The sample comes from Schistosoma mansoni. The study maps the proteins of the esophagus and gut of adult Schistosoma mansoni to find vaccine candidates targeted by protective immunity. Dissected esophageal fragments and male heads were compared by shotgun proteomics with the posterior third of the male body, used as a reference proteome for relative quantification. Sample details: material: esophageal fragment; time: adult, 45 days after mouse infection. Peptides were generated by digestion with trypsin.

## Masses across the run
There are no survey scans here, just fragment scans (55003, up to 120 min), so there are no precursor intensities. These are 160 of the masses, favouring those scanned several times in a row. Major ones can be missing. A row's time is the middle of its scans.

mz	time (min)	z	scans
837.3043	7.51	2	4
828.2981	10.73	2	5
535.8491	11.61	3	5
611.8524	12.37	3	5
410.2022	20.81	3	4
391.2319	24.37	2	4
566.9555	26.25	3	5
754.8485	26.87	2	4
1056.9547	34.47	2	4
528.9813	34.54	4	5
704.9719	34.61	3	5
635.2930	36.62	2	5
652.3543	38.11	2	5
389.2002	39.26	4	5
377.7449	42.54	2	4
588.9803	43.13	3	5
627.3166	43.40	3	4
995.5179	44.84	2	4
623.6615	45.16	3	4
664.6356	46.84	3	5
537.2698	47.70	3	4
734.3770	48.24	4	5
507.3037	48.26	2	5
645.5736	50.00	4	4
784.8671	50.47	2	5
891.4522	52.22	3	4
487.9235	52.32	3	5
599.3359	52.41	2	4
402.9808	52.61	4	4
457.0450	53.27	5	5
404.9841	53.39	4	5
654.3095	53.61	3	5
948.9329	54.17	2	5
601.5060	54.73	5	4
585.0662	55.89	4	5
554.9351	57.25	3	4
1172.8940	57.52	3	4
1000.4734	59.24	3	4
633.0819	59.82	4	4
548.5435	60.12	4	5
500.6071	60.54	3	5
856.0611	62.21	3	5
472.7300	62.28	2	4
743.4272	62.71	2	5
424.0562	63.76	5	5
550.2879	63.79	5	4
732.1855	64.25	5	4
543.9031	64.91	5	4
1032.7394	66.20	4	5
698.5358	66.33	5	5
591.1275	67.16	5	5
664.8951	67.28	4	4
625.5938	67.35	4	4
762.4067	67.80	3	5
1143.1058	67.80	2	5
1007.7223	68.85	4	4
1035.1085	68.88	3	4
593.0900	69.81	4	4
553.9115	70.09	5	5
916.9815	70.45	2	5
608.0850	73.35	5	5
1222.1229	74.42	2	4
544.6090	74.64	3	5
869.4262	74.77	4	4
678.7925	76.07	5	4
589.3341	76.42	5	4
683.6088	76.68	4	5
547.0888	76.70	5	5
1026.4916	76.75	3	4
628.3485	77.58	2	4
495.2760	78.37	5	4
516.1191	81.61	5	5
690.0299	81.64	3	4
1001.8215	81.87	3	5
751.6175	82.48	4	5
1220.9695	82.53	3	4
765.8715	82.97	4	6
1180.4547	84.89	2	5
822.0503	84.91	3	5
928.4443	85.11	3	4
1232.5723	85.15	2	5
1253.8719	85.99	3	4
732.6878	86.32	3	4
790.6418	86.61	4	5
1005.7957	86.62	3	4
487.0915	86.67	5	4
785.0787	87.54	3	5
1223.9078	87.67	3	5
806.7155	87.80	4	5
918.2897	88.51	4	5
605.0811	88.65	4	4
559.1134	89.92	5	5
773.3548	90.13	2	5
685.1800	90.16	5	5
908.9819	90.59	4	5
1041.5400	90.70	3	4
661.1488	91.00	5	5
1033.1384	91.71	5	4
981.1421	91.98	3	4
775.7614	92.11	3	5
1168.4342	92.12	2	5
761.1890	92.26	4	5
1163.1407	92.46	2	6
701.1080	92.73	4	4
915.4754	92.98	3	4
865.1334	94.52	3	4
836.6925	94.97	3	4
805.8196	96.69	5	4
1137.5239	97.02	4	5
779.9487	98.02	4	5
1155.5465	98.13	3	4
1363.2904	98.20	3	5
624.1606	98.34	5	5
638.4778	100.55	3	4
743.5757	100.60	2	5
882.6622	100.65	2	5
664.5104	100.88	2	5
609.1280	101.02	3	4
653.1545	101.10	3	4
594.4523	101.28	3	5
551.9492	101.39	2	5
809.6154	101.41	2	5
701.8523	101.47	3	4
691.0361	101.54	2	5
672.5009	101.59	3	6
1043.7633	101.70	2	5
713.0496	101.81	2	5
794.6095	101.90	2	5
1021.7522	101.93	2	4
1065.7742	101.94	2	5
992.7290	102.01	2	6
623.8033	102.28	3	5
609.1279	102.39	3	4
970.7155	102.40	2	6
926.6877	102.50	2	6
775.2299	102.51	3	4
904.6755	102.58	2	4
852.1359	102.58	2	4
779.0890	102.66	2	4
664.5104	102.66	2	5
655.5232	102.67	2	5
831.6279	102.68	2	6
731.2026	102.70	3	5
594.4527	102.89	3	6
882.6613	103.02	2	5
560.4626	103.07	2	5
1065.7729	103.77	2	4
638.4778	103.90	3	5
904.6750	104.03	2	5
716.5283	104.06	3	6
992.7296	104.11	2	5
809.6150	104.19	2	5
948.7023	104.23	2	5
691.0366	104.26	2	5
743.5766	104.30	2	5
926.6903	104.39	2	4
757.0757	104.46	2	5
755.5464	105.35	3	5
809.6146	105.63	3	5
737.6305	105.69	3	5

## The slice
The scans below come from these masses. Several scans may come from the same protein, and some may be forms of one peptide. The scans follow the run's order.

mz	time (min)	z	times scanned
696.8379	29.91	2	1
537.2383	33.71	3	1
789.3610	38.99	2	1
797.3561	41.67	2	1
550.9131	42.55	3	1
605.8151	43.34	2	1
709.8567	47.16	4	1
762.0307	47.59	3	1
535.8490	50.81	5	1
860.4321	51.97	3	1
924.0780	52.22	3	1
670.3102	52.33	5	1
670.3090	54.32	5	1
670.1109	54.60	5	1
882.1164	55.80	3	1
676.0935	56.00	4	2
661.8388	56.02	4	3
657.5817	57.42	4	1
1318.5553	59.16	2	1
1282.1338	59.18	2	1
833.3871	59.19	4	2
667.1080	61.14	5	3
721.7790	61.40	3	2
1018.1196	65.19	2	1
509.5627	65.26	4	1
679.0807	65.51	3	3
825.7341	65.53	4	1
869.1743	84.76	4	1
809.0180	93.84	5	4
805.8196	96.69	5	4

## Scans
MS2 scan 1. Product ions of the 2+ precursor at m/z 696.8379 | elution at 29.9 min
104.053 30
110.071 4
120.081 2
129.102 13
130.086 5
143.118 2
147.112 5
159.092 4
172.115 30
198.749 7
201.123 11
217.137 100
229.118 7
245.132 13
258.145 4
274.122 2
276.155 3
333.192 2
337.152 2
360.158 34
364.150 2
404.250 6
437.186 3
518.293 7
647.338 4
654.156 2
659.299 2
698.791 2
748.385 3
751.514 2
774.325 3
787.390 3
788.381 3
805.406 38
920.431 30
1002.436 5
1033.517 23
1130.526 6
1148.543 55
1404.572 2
Assigned peaks: 217.137 is a2, 1148.543 is y10, 805.406 is y7, 360.158 is b3, 104.053 is M immonium, 920.431 is y8, 1033.517 is y9, 245.132 is b2, 129.102 is y1-H2O, 201.123 is int. ID-CO, 518.293 is y4, 229.118 is int. ID, 1130.526 is y10-H2O, 404.250 is y3, 147.112 is y1, 130.086 is y1-NH3, 647.338 is y5, 258.145 is y2-H2O, 748.385 is y6, 276.155 is y2, 787.390 is y7-H2O, 788.381 is y7-NH3
ID: MIDLDGTENKEK, confident, 99%
From: Enolase (ENO, Q27877)

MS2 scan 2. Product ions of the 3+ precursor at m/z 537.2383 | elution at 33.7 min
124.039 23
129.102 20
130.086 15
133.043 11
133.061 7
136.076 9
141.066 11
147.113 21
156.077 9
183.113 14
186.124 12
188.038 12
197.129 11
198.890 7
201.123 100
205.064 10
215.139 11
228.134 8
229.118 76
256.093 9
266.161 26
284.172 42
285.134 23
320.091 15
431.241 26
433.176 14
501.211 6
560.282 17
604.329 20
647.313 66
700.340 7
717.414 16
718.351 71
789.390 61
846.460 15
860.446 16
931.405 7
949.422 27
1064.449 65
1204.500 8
Assigned peaks: 201.123 is a2, 229.118 is b2, 718.351 is y6, 647.313 is y5, 1064.449 is y9, 789.390 is y7, 284.172 is y2, 949.422 is y8, 266.161 is y2-H2O, 431.241 is y3, 285.134 is int. FH, 147.113 is y1, 129.102 is y1-H2O, 560.282 is y4, 130.086 is y1-NH3, 320.091 is int. GM(ox)D, 433.176 is int. IGM(ox)D, 133.043 is C(cam) immonium, 205.064 is int. GM(ox), 1204.500 is y11-CH4SO, 700.340 is y6-H2O, 931.405 is y8-H2O, 501.211 is int. SEFH
ID: VEIGM(ox)DC(cam)AASEFHK, confident, 99%
From: Enolase (ENO, Q27877)

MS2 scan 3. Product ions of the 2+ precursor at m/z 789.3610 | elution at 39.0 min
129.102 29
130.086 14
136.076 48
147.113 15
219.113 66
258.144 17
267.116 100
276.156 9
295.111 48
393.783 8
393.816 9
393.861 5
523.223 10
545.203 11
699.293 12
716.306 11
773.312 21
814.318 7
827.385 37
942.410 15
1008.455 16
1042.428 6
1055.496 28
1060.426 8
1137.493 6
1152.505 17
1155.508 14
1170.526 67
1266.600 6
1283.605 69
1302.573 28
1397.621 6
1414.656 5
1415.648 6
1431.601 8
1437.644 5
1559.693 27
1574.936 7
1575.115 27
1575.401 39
Assigned peaks: 267.116 is a2, 1283.605 is y11, 1170.526 is y10, 136.076 is Y immonium, 295.111 is b2, 129.102 is y1-H2O, 1302.573 is b11, 1055.496 is y9, 773.312 is b6, 1152.505 is y10-H2O, 258.144 is y2-H2O, 942.410 is y8, 147.113 is y1, 130.086 is y1-NH3, 716.306 is b12++, 523.223 is b4, 276.156 is y2, 1431.601 is b12, 1060.426 is b9, 1415.648 is y12 iso1, 1397.621 is y12-NH3, 1042.428 is b9-H2O, 1414.656 is y12
ID: YMIDLDGTENKEK and a sodium ion in place of a proton (+21.982 Da), position not fixed by the fragments, probable, 90%
From: Enolase (ENO, Q27877)

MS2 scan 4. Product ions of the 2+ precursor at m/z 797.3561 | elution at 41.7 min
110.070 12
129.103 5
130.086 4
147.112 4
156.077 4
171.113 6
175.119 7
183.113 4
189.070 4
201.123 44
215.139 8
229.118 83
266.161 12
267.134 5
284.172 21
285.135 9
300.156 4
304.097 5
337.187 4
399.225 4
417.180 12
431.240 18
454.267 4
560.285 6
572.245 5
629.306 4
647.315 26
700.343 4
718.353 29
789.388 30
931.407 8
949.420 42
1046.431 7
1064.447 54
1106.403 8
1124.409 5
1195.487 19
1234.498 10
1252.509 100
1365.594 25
Against scan 2, the neutral mass is about 16.00 Da lighter. Recurring here: scan 2's y2, y3, y4, y5, y6, y7, y8 and y9.
Assigned peaks: 1252.509 is y11, 229.118 is b2, 1064.447 is y9, 201.123 is a2, 949.420 is y8, 789.388 is y7, 718.353 is y6, 647.315 is y5, 1365.594 is y12, 284.172 is y2, 1195.487 is y10, 431.240 is y3, 266.161 is y2-H2O, 110.070 is H immonium, 417.180 is int. IGMD, 1234.498 is y11-H2O, 285.135 is int. FH, 931.407 is y8-H2O, 1046.431 is y9-H2O, 560.285 is y4, 171.113 is int. IG, 304.097 is int. GMD, 129.103 is y1-H2O, 700.343 is y6-H2O, 147.112 is y1, 629.306 is y5-H2O, 130.086 is y1-NH3, 399.225 is b4, 300.156 is int. EIG, 189.070 is int. GM
ID: VEIGMDC(cam)AASEFHK, confident, 99%
From: Enolase (ENO, Q27877)

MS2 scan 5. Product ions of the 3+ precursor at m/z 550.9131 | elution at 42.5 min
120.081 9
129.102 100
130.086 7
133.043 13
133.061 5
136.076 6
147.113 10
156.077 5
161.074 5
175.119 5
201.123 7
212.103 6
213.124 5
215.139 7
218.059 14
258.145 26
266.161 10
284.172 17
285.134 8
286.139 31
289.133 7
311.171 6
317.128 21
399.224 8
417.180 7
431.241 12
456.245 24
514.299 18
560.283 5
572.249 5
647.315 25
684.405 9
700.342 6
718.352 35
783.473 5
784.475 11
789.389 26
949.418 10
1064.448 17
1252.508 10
Against scan 4, this peptide measures about 57.02 Da heavier. Shared peaks include scan 4's y3, y4, y5, y6, y7, y8, y9 and y11. Moved by the same mass: that scan's b2 to 286.139, b4 to 456.245.
Assigned peaks: 129.102 is a1, 718.352 is y6, 286.139 is b2, 258.145 is a2, 789.389 is y7, 647.315 is y5, 456.245 is b4, 284.172 is y2, 1064.448 is y9, 133.043 is C(cam) immonium, 431.241 is y3, 266.161 is y2-H2O, 949.418 is y8, 1252.508 is y11, 147.113 is y1, 120.081 is F immonium, 399.224 is b3, 285.134 is int. FH, 130.086 is y1-NH3, 417.180 is int. IGMD, 700.342 is y6-H2O, 560.283 is y4
ID: (cam)-VEIGMDC(cam)AASEFHK, likely, 75%
From: Enolase (ENO, Q27877), if the peptide is right

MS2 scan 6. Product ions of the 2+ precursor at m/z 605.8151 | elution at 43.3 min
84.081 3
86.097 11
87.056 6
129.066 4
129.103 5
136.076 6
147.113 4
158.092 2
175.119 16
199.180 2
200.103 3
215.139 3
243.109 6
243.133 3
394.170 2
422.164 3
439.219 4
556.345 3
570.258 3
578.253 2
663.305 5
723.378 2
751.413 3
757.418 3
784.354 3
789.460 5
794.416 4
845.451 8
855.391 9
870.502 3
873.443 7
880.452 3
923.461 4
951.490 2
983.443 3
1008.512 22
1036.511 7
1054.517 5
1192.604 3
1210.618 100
Assigned peaks: 1210.618 is parent, 1008.512 is a11, 175.119 is y1, 86.097 is L/I immonium, 845.451 is a10, 1036.511 is b11, 873.443 is b10, 136.076 is Y immonium, 789.460 is y7, 663.305 is b8, 923.461 is y8-NH3, 129.066 is b2, 200.103 is b3, 422.164 is b5, 394.170 is a5, 158.092 is y1-NH3
ID: AGAAEAGLPLYR plus a sodium ion in place of a proton (+21.982 Da), site not determined, probable, 90%
From: Enolase (ENO, Q27877)

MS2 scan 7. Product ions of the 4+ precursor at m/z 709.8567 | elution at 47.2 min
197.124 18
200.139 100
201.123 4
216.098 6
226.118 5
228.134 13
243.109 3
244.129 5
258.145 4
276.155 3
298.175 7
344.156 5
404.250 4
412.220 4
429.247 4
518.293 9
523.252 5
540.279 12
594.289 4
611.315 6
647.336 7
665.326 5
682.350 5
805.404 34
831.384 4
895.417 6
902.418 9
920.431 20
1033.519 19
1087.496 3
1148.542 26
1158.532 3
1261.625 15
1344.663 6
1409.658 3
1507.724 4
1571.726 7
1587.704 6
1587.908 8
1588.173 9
Compared with scan 1, the neutral mass is about 1443.74 Da heavier. Shared peaks include that scan's y2, y3, y4, y5, y7, y8, y9 and y10.
Assigned peaks: 200.139 is a2, 805.404 is y7, 1148.542 is y10, 920.431 is y8, 1033.519 is y9, 1261.625 is y11, 228.134 is b2, 540.279 is int. PVTNQ, 518.293 is y4, 902.418 is y8-H2O, 298.175 is int. PVT, 1571.726 is y13, 647.336 is y5, 611.315 is int. PVTNQA, 1344.663 is y12-CH4SO, 216.098 is int. TN, 344.156 is int. TNQ, 244.129 is int. DK, 258.145 is y2-H2O, 1507.724 is y13-CH4SO, 201.123 is int. VT, 412.220 is int. PVTN, 404.250 is y3, 243.109 is int. NQ, 276.155 is y2
ID: NIPVTNQAAIDKYM(ox)IDLDGTENKEK, probable, 90%
From: Enolase (ENO, Q27877)

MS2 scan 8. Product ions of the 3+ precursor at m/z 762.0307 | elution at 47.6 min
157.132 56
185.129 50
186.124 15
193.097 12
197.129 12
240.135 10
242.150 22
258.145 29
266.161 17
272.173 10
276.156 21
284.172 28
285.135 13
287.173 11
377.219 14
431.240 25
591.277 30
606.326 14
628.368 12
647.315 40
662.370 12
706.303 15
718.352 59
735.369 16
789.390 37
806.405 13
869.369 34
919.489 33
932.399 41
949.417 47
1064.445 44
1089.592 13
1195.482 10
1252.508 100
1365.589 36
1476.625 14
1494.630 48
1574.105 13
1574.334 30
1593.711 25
Relative to scan 4, this peptide measures about 690.37 Da heavier. The peaks in common include scan 4's y5, y6, y7, y8, y9, y10, y11 and y12. Moved by the same mass: that scan's b2 to 919.489 (b9 here), b4 to 1089.592 (b11 here).
Assigned peaks: 1252.508 is y11, 718.352 is y6, 157.132 is a2, 185.129 is b2, 1494.630 is y13, 949.417 is y8, 1064.445 is y9, 932.399 is y8-NH3, 647.315 is y5, 789.390 is y7, 1365.589 is y12, 919.489 is b9, 284.172 is y2, 1593.711 is y14, 431.240 is y3, 242.150 is b3, 266.161 is y2-H2O, 186.124 is int. GK, 1476.625 is y13-H2O, 1089.592 is b11, 285.135 is int. FH, 287.173 is int. TGK, 1195.482 is y10
ID: IAGYTGKVEIGMDC(cam)AASEFHK, confident, 99%
From: Enolase (ENO, Q27877)

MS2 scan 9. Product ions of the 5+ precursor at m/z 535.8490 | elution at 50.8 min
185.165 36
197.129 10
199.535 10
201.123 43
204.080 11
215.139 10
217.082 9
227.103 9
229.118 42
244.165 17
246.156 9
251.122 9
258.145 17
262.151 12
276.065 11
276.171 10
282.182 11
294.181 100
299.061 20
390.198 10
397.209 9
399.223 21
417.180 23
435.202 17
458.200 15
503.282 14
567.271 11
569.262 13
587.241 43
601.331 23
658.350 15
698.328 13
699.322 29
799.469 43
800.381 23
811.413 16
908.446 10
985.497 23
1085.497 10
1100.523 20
Assigned peaks: 294.181 is y2, 201.123 is a2, 229.118 is b2, 800.381 is y6, 417.180 is int. IGMD, 985.497 is y8, 399.223 is b4, 1100.523 is y9, 276.171 is y2-H2O
ID: VEIGMDC(cam)AASEFHKN(deam)GKYDLDFK, probable, 90%
From: Enolase (ENO, Q27877)

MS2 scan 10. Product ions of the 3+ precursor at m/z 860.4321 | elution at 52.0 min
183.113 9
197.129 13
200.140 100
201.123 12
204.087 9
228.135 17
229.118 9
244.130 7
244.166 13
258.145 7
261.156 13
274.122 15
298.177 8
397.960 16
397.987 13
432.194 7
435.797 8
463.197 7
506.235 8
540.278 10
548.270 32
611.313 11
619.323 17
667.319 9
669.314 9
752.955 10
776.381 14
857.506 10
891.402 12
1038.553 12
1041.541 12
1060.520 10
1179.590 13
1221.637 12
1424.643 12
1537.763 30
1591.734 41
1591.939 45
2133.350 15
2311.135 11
Against scan 7, the neutral mass is about 257.12 Da lighter. Recurring here: scan 7's b2. Moved by the same mass: that scan's y7 to 548.270 (y5 here), y9 to 776.381 (y7 here), y10 to 891.402 (y8 here).
Assigned peaks: 200.140 is a2, 548.270 is y5, 228.135 is b2, 776.381 is y7, 261.156 is y2, 891.402 is y8, 611.313 is int. PVTNQA, 540.278 is int. PVTNQ, 298.177 is int. PVT, 244.130 is y2-NH3
ID: NIPVTNQAAIDKYM(ox)IDLDGTENK, possible, 60%
From: Enolase (ENO, Q27877), if the peptide is right

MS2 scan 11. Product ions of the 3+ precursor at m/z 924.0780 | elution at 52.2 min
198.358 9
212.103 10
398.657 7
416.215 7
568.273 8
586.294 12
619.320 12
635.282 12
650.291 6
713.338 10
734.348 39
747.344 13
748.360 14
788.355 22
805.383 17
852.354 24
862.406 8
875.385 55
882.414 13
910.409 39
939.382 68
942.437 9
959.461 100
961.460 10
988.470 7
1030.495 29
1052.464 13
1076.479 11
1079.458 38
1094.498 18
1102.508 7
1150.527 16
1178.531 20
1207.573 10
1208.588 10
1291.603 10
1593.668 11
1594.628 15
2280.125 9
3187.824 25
Assigned peaks: 959.461 is y8, 734.348 is b6, 1079.458 is b9, 1030.495 is y9, 788.355 is b7-NH3, 1178.531 is b10, 805.383 is b7, 1150.527 is a10, 748.360 is y6, 619.320 is b5, 635.282 is y5, 1593.668 is b15, 212.103 is int. PN, 1291.603 is y12, 942.437 is y8-NH3, 862.406 is y7, 568.273 is int. PNIQD
ID: REYGLDAC(cam)NVGDEGGFAPNIQDNMK, confident, 99%
From: Enolase (ENO, Q27877)

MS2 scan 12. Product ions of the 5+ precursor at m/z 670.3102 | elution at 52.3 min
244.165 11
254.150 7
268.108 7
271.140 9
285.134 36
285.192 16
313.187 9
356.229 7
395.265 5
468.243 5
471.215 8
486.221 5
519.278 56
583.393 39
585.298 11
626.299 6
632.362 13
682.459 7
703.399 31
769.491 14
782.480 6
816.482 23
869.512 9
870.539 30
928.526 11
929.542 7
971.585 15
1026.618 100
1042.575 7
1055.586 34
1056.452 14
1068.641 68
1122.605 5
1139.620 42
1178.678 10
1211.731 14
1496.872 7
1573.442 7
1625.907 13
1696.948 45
Assigned peaks: 1056.452 is y9, 626.299 is y5
ID: NGKYDLDFKNPHSAESTWLSPDAM(ox)ANMYK as its M+1 isotope, unlikely, 30%
From: Enolase (ENO, Q27877), if the peptide is right

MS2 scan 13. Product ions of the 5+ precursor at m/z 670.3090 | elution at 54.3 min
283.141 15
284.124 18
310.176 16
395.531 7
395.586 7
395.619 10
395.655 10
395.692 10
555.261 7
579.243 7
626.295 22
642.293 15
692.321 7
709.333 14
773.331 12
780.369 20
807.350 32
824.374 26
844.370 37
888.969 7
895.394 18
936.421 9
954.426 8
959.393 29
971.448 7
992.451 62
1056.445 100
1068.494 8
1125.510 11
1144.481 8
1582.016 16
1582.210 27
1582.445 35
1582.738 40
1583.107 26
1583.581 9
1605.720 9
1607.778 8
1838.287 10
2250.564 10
Assigned peaks: 1056.445 is y9, 992.451 is y9-CH4SO, 844.370 is y7, 807.350 is b7, 959.393 is y8, 626.295 is y5, 780.369 is y7-CH4SO, 284.124 is b3-NH3, 895.394 is y8-CH4SO, 310.176 is y2, 283.141 is b3-H2O, 709.333 is y6-CH4SO, 773.331 is y6, 936.421 is b8-H2O, 954.426 is b8, 555.261 is y4, 579.243 is b5, 692.321 is b6
ID: N(deam)GKYDLDFKNPHSAESTWLSPDAM(ox)ANMYK, likely, 80% or N(deam)GKYDLDFKNPHSAESTWLSPDAMANM(ox)YK, unlikely, 5%
From: Enolase (ENO, Q27877)

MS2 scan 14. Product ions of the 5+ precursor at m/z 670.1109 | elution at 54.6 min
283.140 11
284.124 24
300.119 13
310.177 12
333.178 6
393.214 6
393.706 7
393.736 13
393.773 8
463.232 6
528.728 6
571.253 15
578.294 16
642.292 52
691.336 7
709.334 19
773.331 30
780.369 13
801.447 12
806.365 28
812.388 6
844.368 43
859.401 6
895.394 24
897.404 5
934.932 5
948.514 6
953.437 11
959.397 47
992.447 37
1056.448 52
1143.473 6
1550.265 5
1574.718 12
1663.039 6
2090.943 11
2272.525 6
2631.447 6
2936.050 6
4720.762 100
Assigned peaks: 642.292 is y5, 1056.448 is y9, 959.397 is y8, 844.368 is y7, 992.447 is y9-CH4SO, 773.331 is y6, 806.365 is b7, 895.394 is y8-CH4SO, 284.124 is int. PDA, 709.334 is y6-CH4SO, 578.294 is y5-CH4SO, 571.253 is y4, 780.369 is y7-CH4SO, 300.119 is int. SPD, 310.177 is y2, 953.437 is b8, 2090.943 is b18, 283.140 is b3-NH3, 691.336 is b6, 463.232 is b4, 528.728 is y9++, 1143.473 is y10, 393.214 is y3-CH4SO
ID: NGKYDLDFKNPHSAESTWLSPDAMANM(ox)YK, probable, 90%
From: Enolase (ENO, Q27877)

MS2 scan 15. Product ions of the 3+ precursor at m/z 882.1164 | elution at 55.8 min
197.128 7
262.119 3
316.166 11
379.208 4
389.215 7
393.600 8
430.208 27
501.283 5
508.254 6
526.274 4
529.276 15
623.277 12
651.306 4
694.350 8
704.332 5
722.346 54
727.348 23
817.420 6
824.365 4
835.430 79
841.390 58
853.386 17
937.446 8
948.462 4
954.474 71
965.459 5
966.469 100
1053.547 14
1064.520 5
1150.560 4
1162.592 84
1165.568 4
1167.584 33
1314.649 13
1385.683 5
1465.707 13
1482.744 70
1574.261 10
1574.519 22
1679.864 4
Assigned peaks: 966.469 is b9, 1162.592 is b11, 835.430 is b8, 954.474 is y10, 1482.744 is y15, 841.390 is y9, 722.346 is b7, 1167.584 is y12, 430.208 is int. PAFN, 727.348 is y8, 529.276 is int. PAFNV, 1053.547 is y11, 1465.707 is y15-NH3, 1314.649 is y13, 623.277 is b6, 316.166 is int. PAF, 937.446 is y10-NH3, 694.350 is a7, 389.215 is y4, 197.128 is int. PV, 508.254 is b5, 817.420 is b8-H2O, 1385.683 is y14, 704.332 is b7-H2O, 948.462 is b9-H2O, 1150.560 is y12-NH3, 824.365 is y9-NH3, 526.274 is y5, 379.208 is b4, 262.119 is int. FN
ID: LAGHEDVIMPVPAFNVINGGSHAGNK, confident, 99%
From: Enolase (ENO, Q27877)

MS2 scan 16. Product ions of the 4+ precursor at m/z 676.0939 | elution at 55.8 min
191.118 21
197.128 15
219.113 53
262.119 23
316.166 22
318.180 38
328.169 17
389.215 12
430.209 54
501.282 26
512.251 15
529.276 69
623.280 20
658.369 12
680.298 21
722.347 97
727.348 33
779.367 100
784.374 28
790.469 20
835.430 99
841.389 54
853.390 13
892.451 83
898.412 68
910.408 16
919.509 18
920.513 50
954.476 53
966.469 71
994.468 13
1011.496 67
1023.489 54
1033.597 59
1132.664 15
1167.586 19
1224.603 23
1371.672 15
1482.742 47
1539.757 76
Assigned peaks: 835.430 is b8, 722.347 is b7, 1539.757 is y15, 966.469 is b9, 529.276 is int. PAFNV, 898.412 is y9, 1011.496 is y10, 430.209 is int. PAFN, 219.113 is int. AF, 318.180 is y3, 727.348 is y7, 784.374 is y8, 1224.603 is y12, 262.119 is int. FN, 316.166 is int. PAF, 191.118 is int. AF-CO, 623.280 is b6, 328.169 is int. MPV, 1371.672 is y13, 197.128 is int. PV, 994.468 is y10-NH3, 389.215 is y4
ID: LAGHEDVIMPVPAFNVINGGSH(cam)AGNK, unlikely, 20% or (cam)-LAGHEDVIMPVPAFNVINGGSHAGNK, unlikely, 5%
From: Enolase (ENO, Q27877), if the peptide is right

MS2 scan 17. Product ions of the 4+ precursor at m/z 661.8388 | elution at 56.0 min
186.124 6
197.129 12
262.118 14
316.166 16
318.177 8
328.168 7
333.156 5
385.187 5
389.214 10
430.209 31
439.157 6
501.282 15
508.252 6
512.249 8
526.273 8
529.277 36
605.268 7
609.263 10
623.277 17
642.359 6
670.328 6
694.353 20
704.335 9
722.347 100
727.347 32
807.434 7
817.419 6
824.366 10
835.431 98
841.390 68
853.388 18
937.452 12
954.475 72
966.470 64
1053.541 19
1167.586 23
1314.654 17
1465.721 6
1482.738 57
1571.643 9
Same neutral mass as scan 15, at another charge and at about the same time. The peaks in common include scan 15's y5, y8, y9, y10, y11, y12, y13 and y15.
Assigned peaks: 722.347 is b7, 835.431 is b8, 954.475 is y10, 841.390 is y9, 966.470 is b9, 1482.738 is y15, 529.277 is int. PAFNV, 727.347 is y8, 430.209 is int. PAFN, 1167.586 is y12, 694.353 is a7, 1053.541 is y11, 623.277 is b6, 1314.654 is y13, 316.166 is int. PAF, 262.118 is int. FN, 197.129 is int. PV, 937.452 is y10-NH3, 824.366 is y9-NH3, 389.214 is y4, 704.335 is b7-H2O, 526.273 is y5, 318.177 is y3, 807.434 is a8, 328.168 is int. MPV, 605.268 is b6-H2O, 670.328 is y7, 817.419 is b8-H2O, 508.252 is b5, 1465.721 is y15-NH3, 642.359 is int. PAFNVI, 439.157 is int. GHED, 333.156 is int. AFN
ID: LAGHEDVIMPVPAFNVINGGSHAGNK, confident, 99%
From: Enolase (ENO, Q27877)

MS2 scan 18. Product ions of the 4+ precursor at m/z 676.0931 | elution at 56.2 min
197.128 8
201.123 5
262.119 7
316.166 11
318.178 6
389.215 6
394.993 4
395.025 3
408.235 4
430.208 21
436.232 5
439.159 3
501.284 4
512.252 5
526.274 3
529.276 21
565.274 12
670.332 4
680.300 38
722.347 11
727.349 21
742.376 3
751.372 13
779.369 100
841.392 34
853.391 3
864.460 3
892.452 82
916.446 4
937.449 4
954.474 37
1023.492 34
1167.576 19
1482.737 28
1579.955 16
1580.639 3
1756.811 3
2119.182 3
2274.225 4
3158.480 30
Compared with scan 15, the neutral mass is about 57.02 Da heavier. Recurring here: that scan's y4, y5, y8, y9, y10, y12 and y15. Shifted by that mass: scan 15's b4 to 436.232, b5 to 565.274, b6 to 680.300, b7 to 779.369, b8 to 892.452.
Assigned peaks: 779.369 is b7, 892.452 is b8, 680.300 is b6, 954.474 is y10, 1023.492 is b9, 841.392 is y9, 1482.737 is y15, 430.208 is int. PAFN, 727.349 is y8, 529.276 is int. PAFNV, 1167.576 is y12, 751.372 is a7, 565.274 is b5, 316.166 is int. PAF, 197.128 is int. PV, 262.119 is int. FN, 318.178 is y3, 389.215 is y4, 436.232 is b4, 512.252 is b9++, 937.449 is y10-NH3, 670.332 is y7, 408.235 is a4, 526.274 is y5, 439.159 is int. GHED, 864.460 is a8
ID: (cam)-LAGHEDVIMPVPAFNVINGGSHAGNK, likely, 70%
From: Enolase (ENO, Q27877), if the peptide is right

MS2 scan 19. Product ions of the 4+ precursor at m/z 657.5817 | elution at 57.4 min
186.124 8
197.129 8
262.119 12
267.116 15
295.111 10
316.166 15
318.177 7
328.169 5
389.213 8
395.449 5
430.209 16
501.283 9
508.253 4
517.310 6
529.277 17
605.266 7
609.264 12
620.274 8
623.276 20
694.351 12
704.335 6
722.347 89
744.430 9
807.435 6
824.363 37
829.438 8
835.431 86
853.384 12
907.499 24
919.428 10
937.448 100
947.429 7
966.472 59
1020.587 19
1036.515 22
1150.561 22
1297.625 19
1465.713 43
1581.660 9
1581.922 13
Relative to scan 17, this peptide measures about 17.03 Da lighter. The peaks in common include that scan's b5, b6, b7, b8, b9, y3 and y4. Moved by the same mass: scan 17's y9 to 824.363, y10 to 937.448, y11 to 1036.515, y12 to 1150.561, y13 to 1297.625.
Assigned peaks: 937.448 is y10, 722.347 is b7, 835.431 is b8, 966.472 is b9, 1465.713 is y15, 824.363 is y9, 1150.561 is y12, 1036.515 is y11, 623.276 is b6, 1297.625 is y13, 529.277 is int. PAFNV, 430.209 is int. PAFN, 316.166 is int. PAF, 262.119 is int. FN, 694.351 is a7, 919.428 is y10-H2O, 389.213 is y4, 197.129 is int. PV, 605.266 is b6-H2O, 318.177 is y3, 807.435 is a8, 704.335 is b7-H2O, 328.169 is int. MPV, 508.253 is b5
ID: LAGHEDVIMPVPAFNVIN(-nh3)GGSHAGNK, likely, 70%
From: Enolase (ENO, Q27877), if the peptide is right

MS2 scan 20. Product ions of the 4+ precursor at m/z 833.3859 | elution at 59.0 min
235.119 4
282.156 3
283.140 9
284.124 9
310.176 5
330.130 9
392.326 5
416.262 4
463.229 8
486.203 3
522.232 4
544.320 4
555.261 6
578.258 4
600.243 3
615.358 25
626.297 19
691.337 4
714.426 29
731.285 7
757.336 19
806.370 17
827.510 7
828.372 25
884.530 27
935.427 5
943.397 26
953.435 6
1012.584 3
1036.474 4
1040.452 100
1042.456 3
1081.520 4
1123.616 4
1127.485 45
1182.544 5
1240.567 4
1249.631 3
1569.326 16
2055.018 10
Compared with scan 14, the neutral mass is about 16.00 Da lighter. The peaks in common include scan 14's b4, b6, b7, b8 and y2. Shifted by that mass: that scan's y4 to 555.261, y5 to 626.297, y6 to 757.336, y7 to 828.372, y8 to 943.397.
Assigned peaks: 1040.452 is y9, 1127.485 is y10, 943.397 is y8, 828.372 is y7, 757.336 is y6, 626.297 is y5, 806.370 is b7, 283.140 is b3-NH3, 284.124 is int. PDA, 463.229 is b4, 555.261 is y4, 953.435 is b8, 310.176 is y2, 935.427 is b8-H2O, 1081.520 is b9, 578.258 is b5, 1240.567 is y11, 691.337 is b6, 235.119 is int. PH, 522.232 is int. PHSAE, 282.156 is b3-H2O, 486.203 is int. PDAMA, 600.243 is int. PDAMAN
ID: NGKYDLDFKNPHSAESTWLSPDAMANMYK, confident, 99%
From: Enolase (ENO, Q27877)

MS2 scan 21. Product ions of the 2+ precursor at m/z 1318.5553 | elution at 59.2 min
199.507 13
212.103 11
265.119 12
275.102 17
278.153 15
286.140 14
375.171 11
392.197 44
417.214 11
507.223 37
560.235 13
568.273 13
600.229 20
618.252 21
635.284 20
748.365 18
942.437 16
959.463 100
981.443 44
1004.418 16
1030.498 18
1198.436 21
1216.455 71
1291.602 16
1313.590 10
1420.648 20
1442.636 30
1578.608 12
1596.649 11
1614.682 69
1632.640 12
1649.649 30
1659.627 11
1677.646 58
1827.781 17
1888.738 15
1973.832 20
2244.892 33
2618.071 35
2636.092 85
Assigned peaks: 959.463 is y8, 2636.092 is parent, 1216.455 is b11, 1614.682 is y15, 1677.646 is b16, 392.197 is y3, 507.223 is y4, 2244.892 is b21, 1649.649 is a16, 618.252 is y5-NH3, 1198.436 is b11-H2O, 1420.648 is y13, 635.284 is y5, 1030.498 is y9, 748.365 is y6, 1827.781 is y17, 275.102 is b2-H2O, 1291.602 is y12, 1004.418 is b9-H2O, 942.437 is y8-NH3, 278.153 is y2, 1888.738 is b18, 286.140 is int. GLD, 568.273 is int. PNIQD, 560.235 is b5-H2O, 265.119 is a2, 1659.627 is b16-H2O, 212.103 is int. PN, 375.171 is y3-NH3
ID: EYGLDAC(cam)NVGDEGGFAPNIQDNMK with a sodium ion in place of a proton (+21.982 Da) (unlocalised), possible, 40%
From: Enolase (ENO, Q27877), if the peptide is right

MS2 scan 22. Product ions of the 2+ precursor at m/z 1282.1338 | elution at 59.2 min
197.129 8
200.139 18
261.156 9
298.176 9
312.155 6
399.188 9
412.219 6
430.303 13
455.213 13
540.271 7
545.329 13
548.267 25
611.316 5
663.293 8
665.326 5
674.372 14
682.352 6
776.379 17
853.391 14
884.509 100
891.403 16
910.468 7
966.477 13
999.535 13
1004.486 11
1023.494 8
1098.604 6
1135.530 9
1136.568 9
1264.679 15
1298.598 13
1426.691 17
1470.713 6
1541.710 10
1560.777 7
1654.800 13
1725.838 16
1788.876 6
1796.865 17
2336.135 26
Assigned peaks: 2336.135 is y21, 548.267 is y5, 200.139 is a2, 1426.691 is y12, 776.379 is y7, 1796.865 is y16, 891.403 is y8, 1725.838 is y15, 1298.598 is y11, 1654.800 is y14, 1004.486 is y9, 1541.710 is y13, 298.176 is int. PVT, 1135.530 is y10, 261.156 is y2, 197.129 is int. PV, 663.293 is y6, 412.219 is int. PVTN, 611.316 is int. PVTNQA
ID: NIPVTNQAAIDKYMIDLDGTENK, confident, 99%
From: Enolase (ENO, Q27877)

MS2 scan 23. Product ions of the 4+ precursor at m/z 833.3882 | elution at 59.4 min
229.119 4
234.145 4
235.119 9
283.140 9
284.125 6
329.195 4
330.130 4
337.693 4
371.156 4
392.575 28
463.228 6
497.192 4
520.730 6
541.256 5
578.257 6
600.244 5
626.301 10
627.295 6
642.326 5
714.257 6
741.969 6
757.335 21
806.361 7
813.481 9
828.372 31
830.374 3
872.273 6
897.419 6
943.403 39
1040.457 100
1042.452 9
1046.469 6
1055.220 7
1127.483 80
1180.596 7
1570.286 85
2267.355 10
The same precursor as scan 20 and at about the same time. The peaks in common include scan 20's b5, b7, y5, y6, y7, y8, y9 and y10.
Assigned peaks: 1040.457 is y9, 1127.483 is y10, 943.403 is y8, 828.372 is y7, 757.335 is y6, 626.301 is y5, 283.140 is b3-NH3, 235.119 is int. PH, 806.361 is b7, 284.125 is int. PDA, 520.730 is y9++, 578.257 is b5, 463.228 is b4, 600.244 is int. PDAMAN, 371.156 is int. SPDA, 229.119 is int. DL
ID: NGKYDLDFKNPHSAESTWLSPDAMANMYK, probable, 90%
From: Enolase (ENO, Q27877)

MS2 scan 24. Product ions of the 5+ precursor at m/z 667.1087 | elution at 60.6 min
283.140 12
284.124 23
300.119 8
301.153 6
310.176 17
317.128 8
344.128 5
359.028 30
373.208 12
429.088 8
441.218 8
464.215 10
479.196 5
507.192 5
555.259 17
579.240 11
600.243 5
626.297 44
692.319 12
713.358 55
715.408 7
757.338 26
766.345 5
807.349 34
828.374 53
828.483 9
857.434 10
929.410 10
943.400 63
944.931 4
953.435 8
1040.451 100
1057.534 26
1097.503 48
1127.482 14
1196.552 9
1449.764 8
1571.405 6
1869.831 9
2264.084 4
Against scan 23, this peptide measures about 0.98 Da heavier. Shared peaks include that scan's y5, y6, y7, y8, y9 and y10. Moved by the same mass: scan 23's b4 to 464.215, b5 to 579.240, b7 to 807.349.
Assigned peaks: 1040.451 is y9, 943.400 is y8, 828.374 is y7, 626.297 is y5, 807.349 is b7, 757.338 is y6, 284.124 is b3-NH3, 310.176 is y2, 555.259 is y4, 1127.482 is y10, 692.319 is b6, 283.140 is b3-H2O, 579.240 is b5, 464.215 is b4, 1196.552 is b10, 317.128 is int. MAN, 441.218 is y3, 953.435 is b17++, 300.119 is int. SPD, 301.153 is b3, 600.243 is int. PDAMAN, 944.931 is b17-NH3++
ID: N(deam)GKYDLDFKNPHSAESTWLSPDAMANMYK, confident, 98%
From: Enolase (ENO, Q27877)

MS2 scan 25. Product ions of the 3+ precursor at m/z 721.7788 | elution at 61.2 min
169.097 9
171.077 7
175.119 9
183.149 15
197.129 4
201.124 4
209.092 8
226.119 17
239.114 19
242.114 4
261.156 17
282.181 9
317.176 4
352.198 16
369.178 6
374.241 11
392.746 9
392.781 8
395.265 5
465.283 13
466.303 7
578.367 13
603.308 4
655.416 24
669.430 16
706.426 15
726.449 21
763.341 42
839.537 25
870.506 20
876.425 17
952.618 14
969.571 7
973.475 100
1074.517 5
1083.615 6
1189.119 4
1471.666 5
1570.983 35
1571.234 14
Assigned peaks: 839.537 is y8, 655.416 is y6, 726.449 is y7, 870.506 is b9, 261.156 is y2, 669.430 is b7, 952.618 is y9, 374.241 is y3, 282.181 is int. IAP, 169.097 is b2-NH3, 969.571 is b10, 1083.615 is b11, 395.265 is int. IIAP
ID: KGVLTAVSNVNKIIAPALINK, confident, 99%
From: Enolase (ENO, Q27877)
Probable second peptide in the scan: THLLLQLDGTTPIC(cam)EEIGR [z=3] - 175.119 is y1, 239.114 is b2, 352.198 is b3, 465.283 is b4, 578.367 is b5, 603.308 is y5, 706.426 is b6, 763.341 is y6, 876.425 is y7, 973.475 is y8

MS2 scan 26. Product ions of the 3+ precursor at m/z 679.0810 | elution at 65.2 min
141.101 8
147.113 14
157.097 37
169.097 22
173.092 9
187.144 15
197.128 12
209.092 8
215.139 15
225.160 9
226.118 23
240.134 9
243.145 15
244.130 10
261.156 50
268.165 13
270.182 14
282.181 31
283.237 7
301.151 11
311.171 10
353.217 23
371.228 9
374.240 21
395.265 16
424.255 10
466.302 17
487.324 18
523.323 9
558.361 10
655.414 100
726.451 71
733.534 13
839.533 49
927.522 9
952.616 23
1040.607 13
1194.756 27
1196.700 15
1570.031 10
Against scan 25, the neutral mass is about 128.09 Da lighter. Recurring here: that scan's y2, y3, y6, y7, y8 and y9.
Assigned peaks: 655.414 is y6, 726.451 is y7, 261.156 is y2, 839.533 is y8, 157.097 is b2, 282.181 is int. IAP, 1194.756 is y11, 952.616 is y9, 353.217 is b4-H2O, 169.097 is int. AP, 374.240 is y3, 487.324 is y4, 395.265 is int. IIAP, 215.139 is int. LT, 1196.700 is b12, 187.144 is int. LT-CO, 243.145 is y2-H2O, 147.113 is y1, 270.182 is b3, 197.128 is int. LT-H2O, 301.151 is int. VSN, 424.255 is b5-H2O, 244.130 is y2-NH3, 558.361 is y5, 173.092 is int. TA, 240.134 is int. APA, 371.228 is b4, 523.323 is b6-H2O, 141.101 is int. AP-CO
ID: GVLTAVSNVNKIIAPALINK, confident, 99%
From: Enolase (ENO, Q27877)

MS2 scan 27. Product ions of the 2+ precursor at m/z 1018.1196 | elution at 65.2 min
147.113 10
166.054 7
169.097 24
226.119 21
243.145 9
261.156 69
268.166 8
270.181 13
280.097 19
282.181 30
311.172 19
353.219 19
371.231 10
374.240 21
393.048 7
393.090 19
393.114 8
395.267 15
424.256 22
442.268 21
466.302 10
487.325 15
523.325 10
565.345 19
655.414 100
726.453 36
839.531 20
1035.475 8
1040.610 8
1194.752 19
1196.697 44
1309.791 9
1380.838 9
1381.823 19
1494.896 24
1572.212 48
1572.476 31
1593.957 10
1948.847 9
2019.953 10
The same neutral mass as scan 26, in a different charge state and at about the same time. Recurring here: that scan's y1, y2, y3, y4, y6, y7, y8 and y11.
Assigned peaks: 655.414 is y6, 261.156 is y2, 1196.697 is b12, 726.453 is y7, 282.181 is int. IAP, 1494.896 is y14, 169.097 is int. AP, 424.256 is b5-H2O, 442.268 is b5, 374.240 is y3, 839.531 is y8, 1194.752 is y11, 353.219 is b4-H2O, 395.267 is int. IIAP, 487.325 is y4, 270.181 is b3, 147.113 is y1, 523.325 is b6-H2O, 371.231 is b4, 1593.957 is y15, 243.145 is y2-H2O, 1309.791 is b13, 1380.838 is b14
ID: GVLTAVSNVNKIIAPALINK, confident, 99%
From: Enolase (ENO, Q27877)

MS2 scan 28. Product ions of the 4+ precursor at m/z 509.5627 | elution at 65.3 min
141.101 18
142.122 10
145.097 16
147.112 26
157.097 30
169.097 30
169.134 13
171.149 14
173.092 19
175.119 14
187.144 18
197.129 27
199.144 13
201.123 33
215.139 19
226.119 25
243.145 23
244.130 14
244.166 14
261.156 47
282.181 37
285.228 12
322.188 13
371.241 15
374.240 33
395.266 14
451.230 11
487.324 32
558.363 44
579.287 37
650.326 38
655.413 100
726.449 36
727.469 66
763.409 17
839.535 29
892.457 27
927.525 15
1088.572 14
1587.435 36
The same neutral mass as scan 26, in a different charge state and at about the same time. Recurring here: scan 26's y1, y2, y3, y4, y5, y6, y7 and y8.
Assigned peaks: 655.413 is y6, 261.156 is y2, 558.363 is y5, 282.181 is int. IAP, 726.449 is y7, 374.240 is y3, 487.324 is y4, 157.097 is b2, 839.535 is y8, 147.112 is y1, 243.145 is y2-H2O, 395.266 is int. IIAP, 244.130 is y2-NH3, 244.166 is y4++
ID: GVLTAVSNVNKIIAPALINK, probable, 90%
From: Enolase (ENO, Q27877)

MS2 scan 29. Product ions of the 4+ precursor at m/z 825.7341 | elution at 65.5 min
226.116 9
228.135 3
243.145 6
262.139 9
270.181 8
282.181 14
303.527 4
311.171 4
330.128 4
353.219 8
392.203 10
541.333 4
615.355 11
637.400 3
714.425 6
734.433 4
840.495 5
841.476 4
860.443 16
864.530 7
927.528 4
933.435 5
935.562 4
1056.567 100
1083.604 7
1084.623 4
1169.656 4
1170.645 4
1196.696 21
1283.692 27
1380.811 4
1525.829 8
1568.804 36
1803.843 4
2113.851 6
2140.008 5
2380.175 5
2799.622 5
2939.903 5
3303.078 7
Relative to scan 27, this peptide measures about 1264.68 Da heavier. The peaks in common include that scan's b3, b12 and b14. Shifted by that mass: that scan's y2 to 1525.829 (y14 here).
Assigned peaks: 1056.567 is y10, 1283.692 is y12, 1196.696 is b12, 860.443 is y8, 282.181 is int. IAP, 262.139 is y2, 353.219 is b4-H2O, 270.181 is b3, 1525.829 is y14, 1083.604 is b11, 243.145 is int. NK, 1380.811 is b14, 541.333 is b6, 1169.656 is y11, 841.476 is b9, 228.135 is int. IN, 637.400 is int. PALINK
ID: GVLTAVSNVNKIIAPALINKNIPVTNQAAIDK, probable, 90%
From: Enolase (ENO, Q27877)

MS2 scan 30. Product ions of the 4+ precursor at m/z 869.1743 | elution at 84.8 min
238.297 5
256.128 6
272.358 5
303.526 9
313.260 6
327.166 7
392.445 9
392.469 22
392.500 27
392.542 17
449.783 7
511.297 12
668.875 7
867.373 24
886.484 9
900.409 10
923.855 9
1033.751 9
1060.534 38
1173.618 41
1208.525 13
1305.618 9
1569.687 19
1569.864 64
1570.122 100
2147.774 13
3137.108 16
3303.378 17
Assigned peaks: 1173.618 is y10, 1060.534 is y9, 867.373 is b7, 511.297 is y4, 327.166 is int. PTGA, 256.128 is int. PTG
ID: LAMQEFM(ox)ILPTGASSFTEAMQIGTEVYHNLK, unlikely, 30% or LAM(ox)QEFMILPTGASSFTEAMQIGTEVYHNLK, unlikely, 30%
From: Enolase (ENO, Q27877), if the peptide is right

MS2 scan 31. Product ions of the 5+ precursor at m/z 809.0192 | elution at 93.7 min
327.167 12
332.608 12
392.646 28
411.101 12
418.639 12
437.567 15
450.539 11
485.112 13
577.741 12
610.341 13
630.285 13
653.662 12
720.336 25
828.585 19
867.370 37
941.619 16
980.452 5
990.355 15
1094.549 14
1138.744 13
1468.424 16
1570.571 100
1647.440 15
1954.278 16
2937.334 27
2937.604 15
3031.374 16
Assigned peaks: 867.370 is b7, 720.336 is b6, 941.619 is y8, 980.452 is b8
ID: LAMQEFM(ox)ILPTGASSFTEAMQIGTEVYHNLKAVIKR, possible, 45% or LAM(ox)QEFMILPTGASSFTEAMQIGTEVYHNLKAVIKR, unlikely, 15%
From: Enolase (ENO, Q27877), if the peptide is right

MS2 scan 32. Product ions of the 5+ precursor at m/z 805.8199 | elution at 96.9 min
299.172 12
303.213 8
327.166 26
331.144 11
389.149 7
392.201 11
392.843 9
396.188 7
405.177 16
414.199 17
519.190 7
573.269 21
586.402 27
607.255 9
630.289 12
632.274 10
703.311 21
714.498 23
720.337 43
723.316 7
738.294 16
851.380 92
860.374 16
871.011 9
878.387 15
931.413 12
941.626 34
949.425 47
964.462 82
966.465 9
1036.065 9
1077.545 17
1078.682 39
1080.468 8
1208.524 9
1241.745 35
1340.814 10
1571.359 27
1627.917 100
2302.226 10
Assigned peaks: 1627.917 is y14, 851.380 is b7, 964.462 is b8, 720.337 is b6, 1078.682 is y9, 1241.745 is y10, 941.626 is y8, 586.402 is y5, 327.166 is int. PTGA, 714.498 is y6, 703.311 is b6-NH3, 573.269 is b5, 414.199 is int. PTGAS, 1077.545 is b9, 405.177 is int. QEF, 299.172 is int. QIG, 331.144 is int. AMQ, 392.201 is int. FMI, 1340.814 is y11, 871.011 is y15++, 303.213 is y2, 389.149 is int. MQE
ID: LAMQEFMILPTGASSFTEAMQIGTEVYHNLKAVIKR, probable, 90%
From: Enolase (ENO, Q27877)

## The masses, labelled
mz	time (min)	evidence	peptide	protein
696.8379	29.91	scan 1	MIDLDGTENKEK	ENO
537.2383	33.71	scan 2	VEIGM(ox)DC(cam)AASEFHK	ENO
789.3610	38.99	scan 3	YMIDLDGTENKEK plus a sodium ion in place of a proton (+21.982 Da), site not determined	ENO
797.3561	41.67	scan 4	VEIGMDC(cam)AASEFHK	ENO
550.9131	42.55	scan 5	(cam)-VEIGMDC(cam)AASEFHK (uncertain)	ENO, if the peptide is right
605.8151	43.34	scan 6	AGAAEAGLPLYR with a sodium ion in place of a proton (+21.982 Da) (unlocalised)	ENO
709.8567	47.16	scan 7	NIPVTNQAAIDKYM(ox)IDLDGTENKEK	ENO
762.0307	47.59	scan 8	IAGYTGKVEIGMDC(cam)AASEFHK	ENO
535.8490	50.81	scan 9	VEIGMDC(cam)AASEFHKN(deam)GKYDLDFK	ENO
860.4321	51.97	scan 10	NIPVTNQAAIDKYM(ox)IDLDGTENK (uncertain)	ENO, if the peptide is right
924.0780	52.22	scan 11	REYGLDAC(cam)NVGDEGGFAPNIQDNMK	ENO
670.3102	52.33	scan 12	NGKYDLDFKNPHSAESTWLSPDAM(ox)ANMYK as its M+1 isotope (only a guess)	ENO, if the peptide is right
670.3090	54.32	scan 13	N(deam)GKYDLDFKNPHSAESTWLSPDAM(ox)ANMYK (site uncertain)	ENO
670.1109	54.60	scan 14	NGKYDLDFKNPHSAESTWLSPDAMANM(ox)YK	ENO
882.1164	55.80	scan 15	LAGHEDVIMPVPAFNVINGGSHAGNK	ENO
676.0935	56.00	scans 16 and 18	(cam)-LAGHEDVIMPVPAFNVINGGSHAGNK (uncertain)	ENO, if the peptide is right
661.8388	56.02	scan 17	LAGHEDVIMPVPAFNVINGGSHAGNK	ENO
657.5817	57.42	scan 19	LAGHEDVIMPVPAFNVIN(-nh3)GGSHAGNK (uncertain)	ENO, if the peptide is right
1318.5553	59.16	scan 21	EYGLDAC(cam)NVGDEGGFAPNIQDNMK and a sodium ion in place of a proton (+21.982 Da), position not fixed by the fragments (only a guess)	ENO, if the peptide is right
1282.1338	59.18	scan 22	NIPVTNQAAIDKYMIDLDGTENK	ENO
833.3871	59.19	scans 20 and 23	NGKYDLDFKNPHSAESTWLSPDAMANMYK	ENO
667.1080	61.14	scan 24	N(deam)GKYDLDFKNPHSAESTWLSPDAMANMYK	ENO
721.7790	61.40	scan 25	KGVLTAVSNVNKIIAPALINK	ENO
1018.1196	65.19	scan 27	GVLTAVSNVNKIIAPALINK	ENO
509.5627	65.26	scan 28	GVLTAVSNVNKIIAPALINK	ENO
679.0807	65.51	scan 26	GVLTAVSNVNKIIAPALINK	ENO
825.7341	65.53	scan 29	GVLTAVSNVNKIIAPALINKNIPVTNQAAIDK	ENO
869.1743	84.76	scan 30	LAMQEFM(ox)ILPTGASSFTEAMQIGTEVYHNLK (only a guess)	ENO, if the peptide is right
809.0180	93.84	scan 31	LAMQEFM(ox)ILPTGASSFTEAMQIGTEVYHNLKAVIKR (only a guess)	ENO, if the peptide is right
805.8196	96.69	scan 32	LAMQEFMILPTGASSFTEAMQIGTEVYHNLKAVIKR	ENO

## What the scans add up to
- Scans 1, 2, 3, 4, 6, 7, 8, 9, 11, 13, 14, 15, 17, 20, 22, 23, 24, 25, 26, 27, 28, 29 and 32: 15 peptides of Enolase (ENO, Q27877). These scans cover residues 60-105, 121-132, 137-222 and 233-282 of its 434 residues. Scans 5, 10, 12, 16, 18, 19, 21, 30 and 31 may belong here too.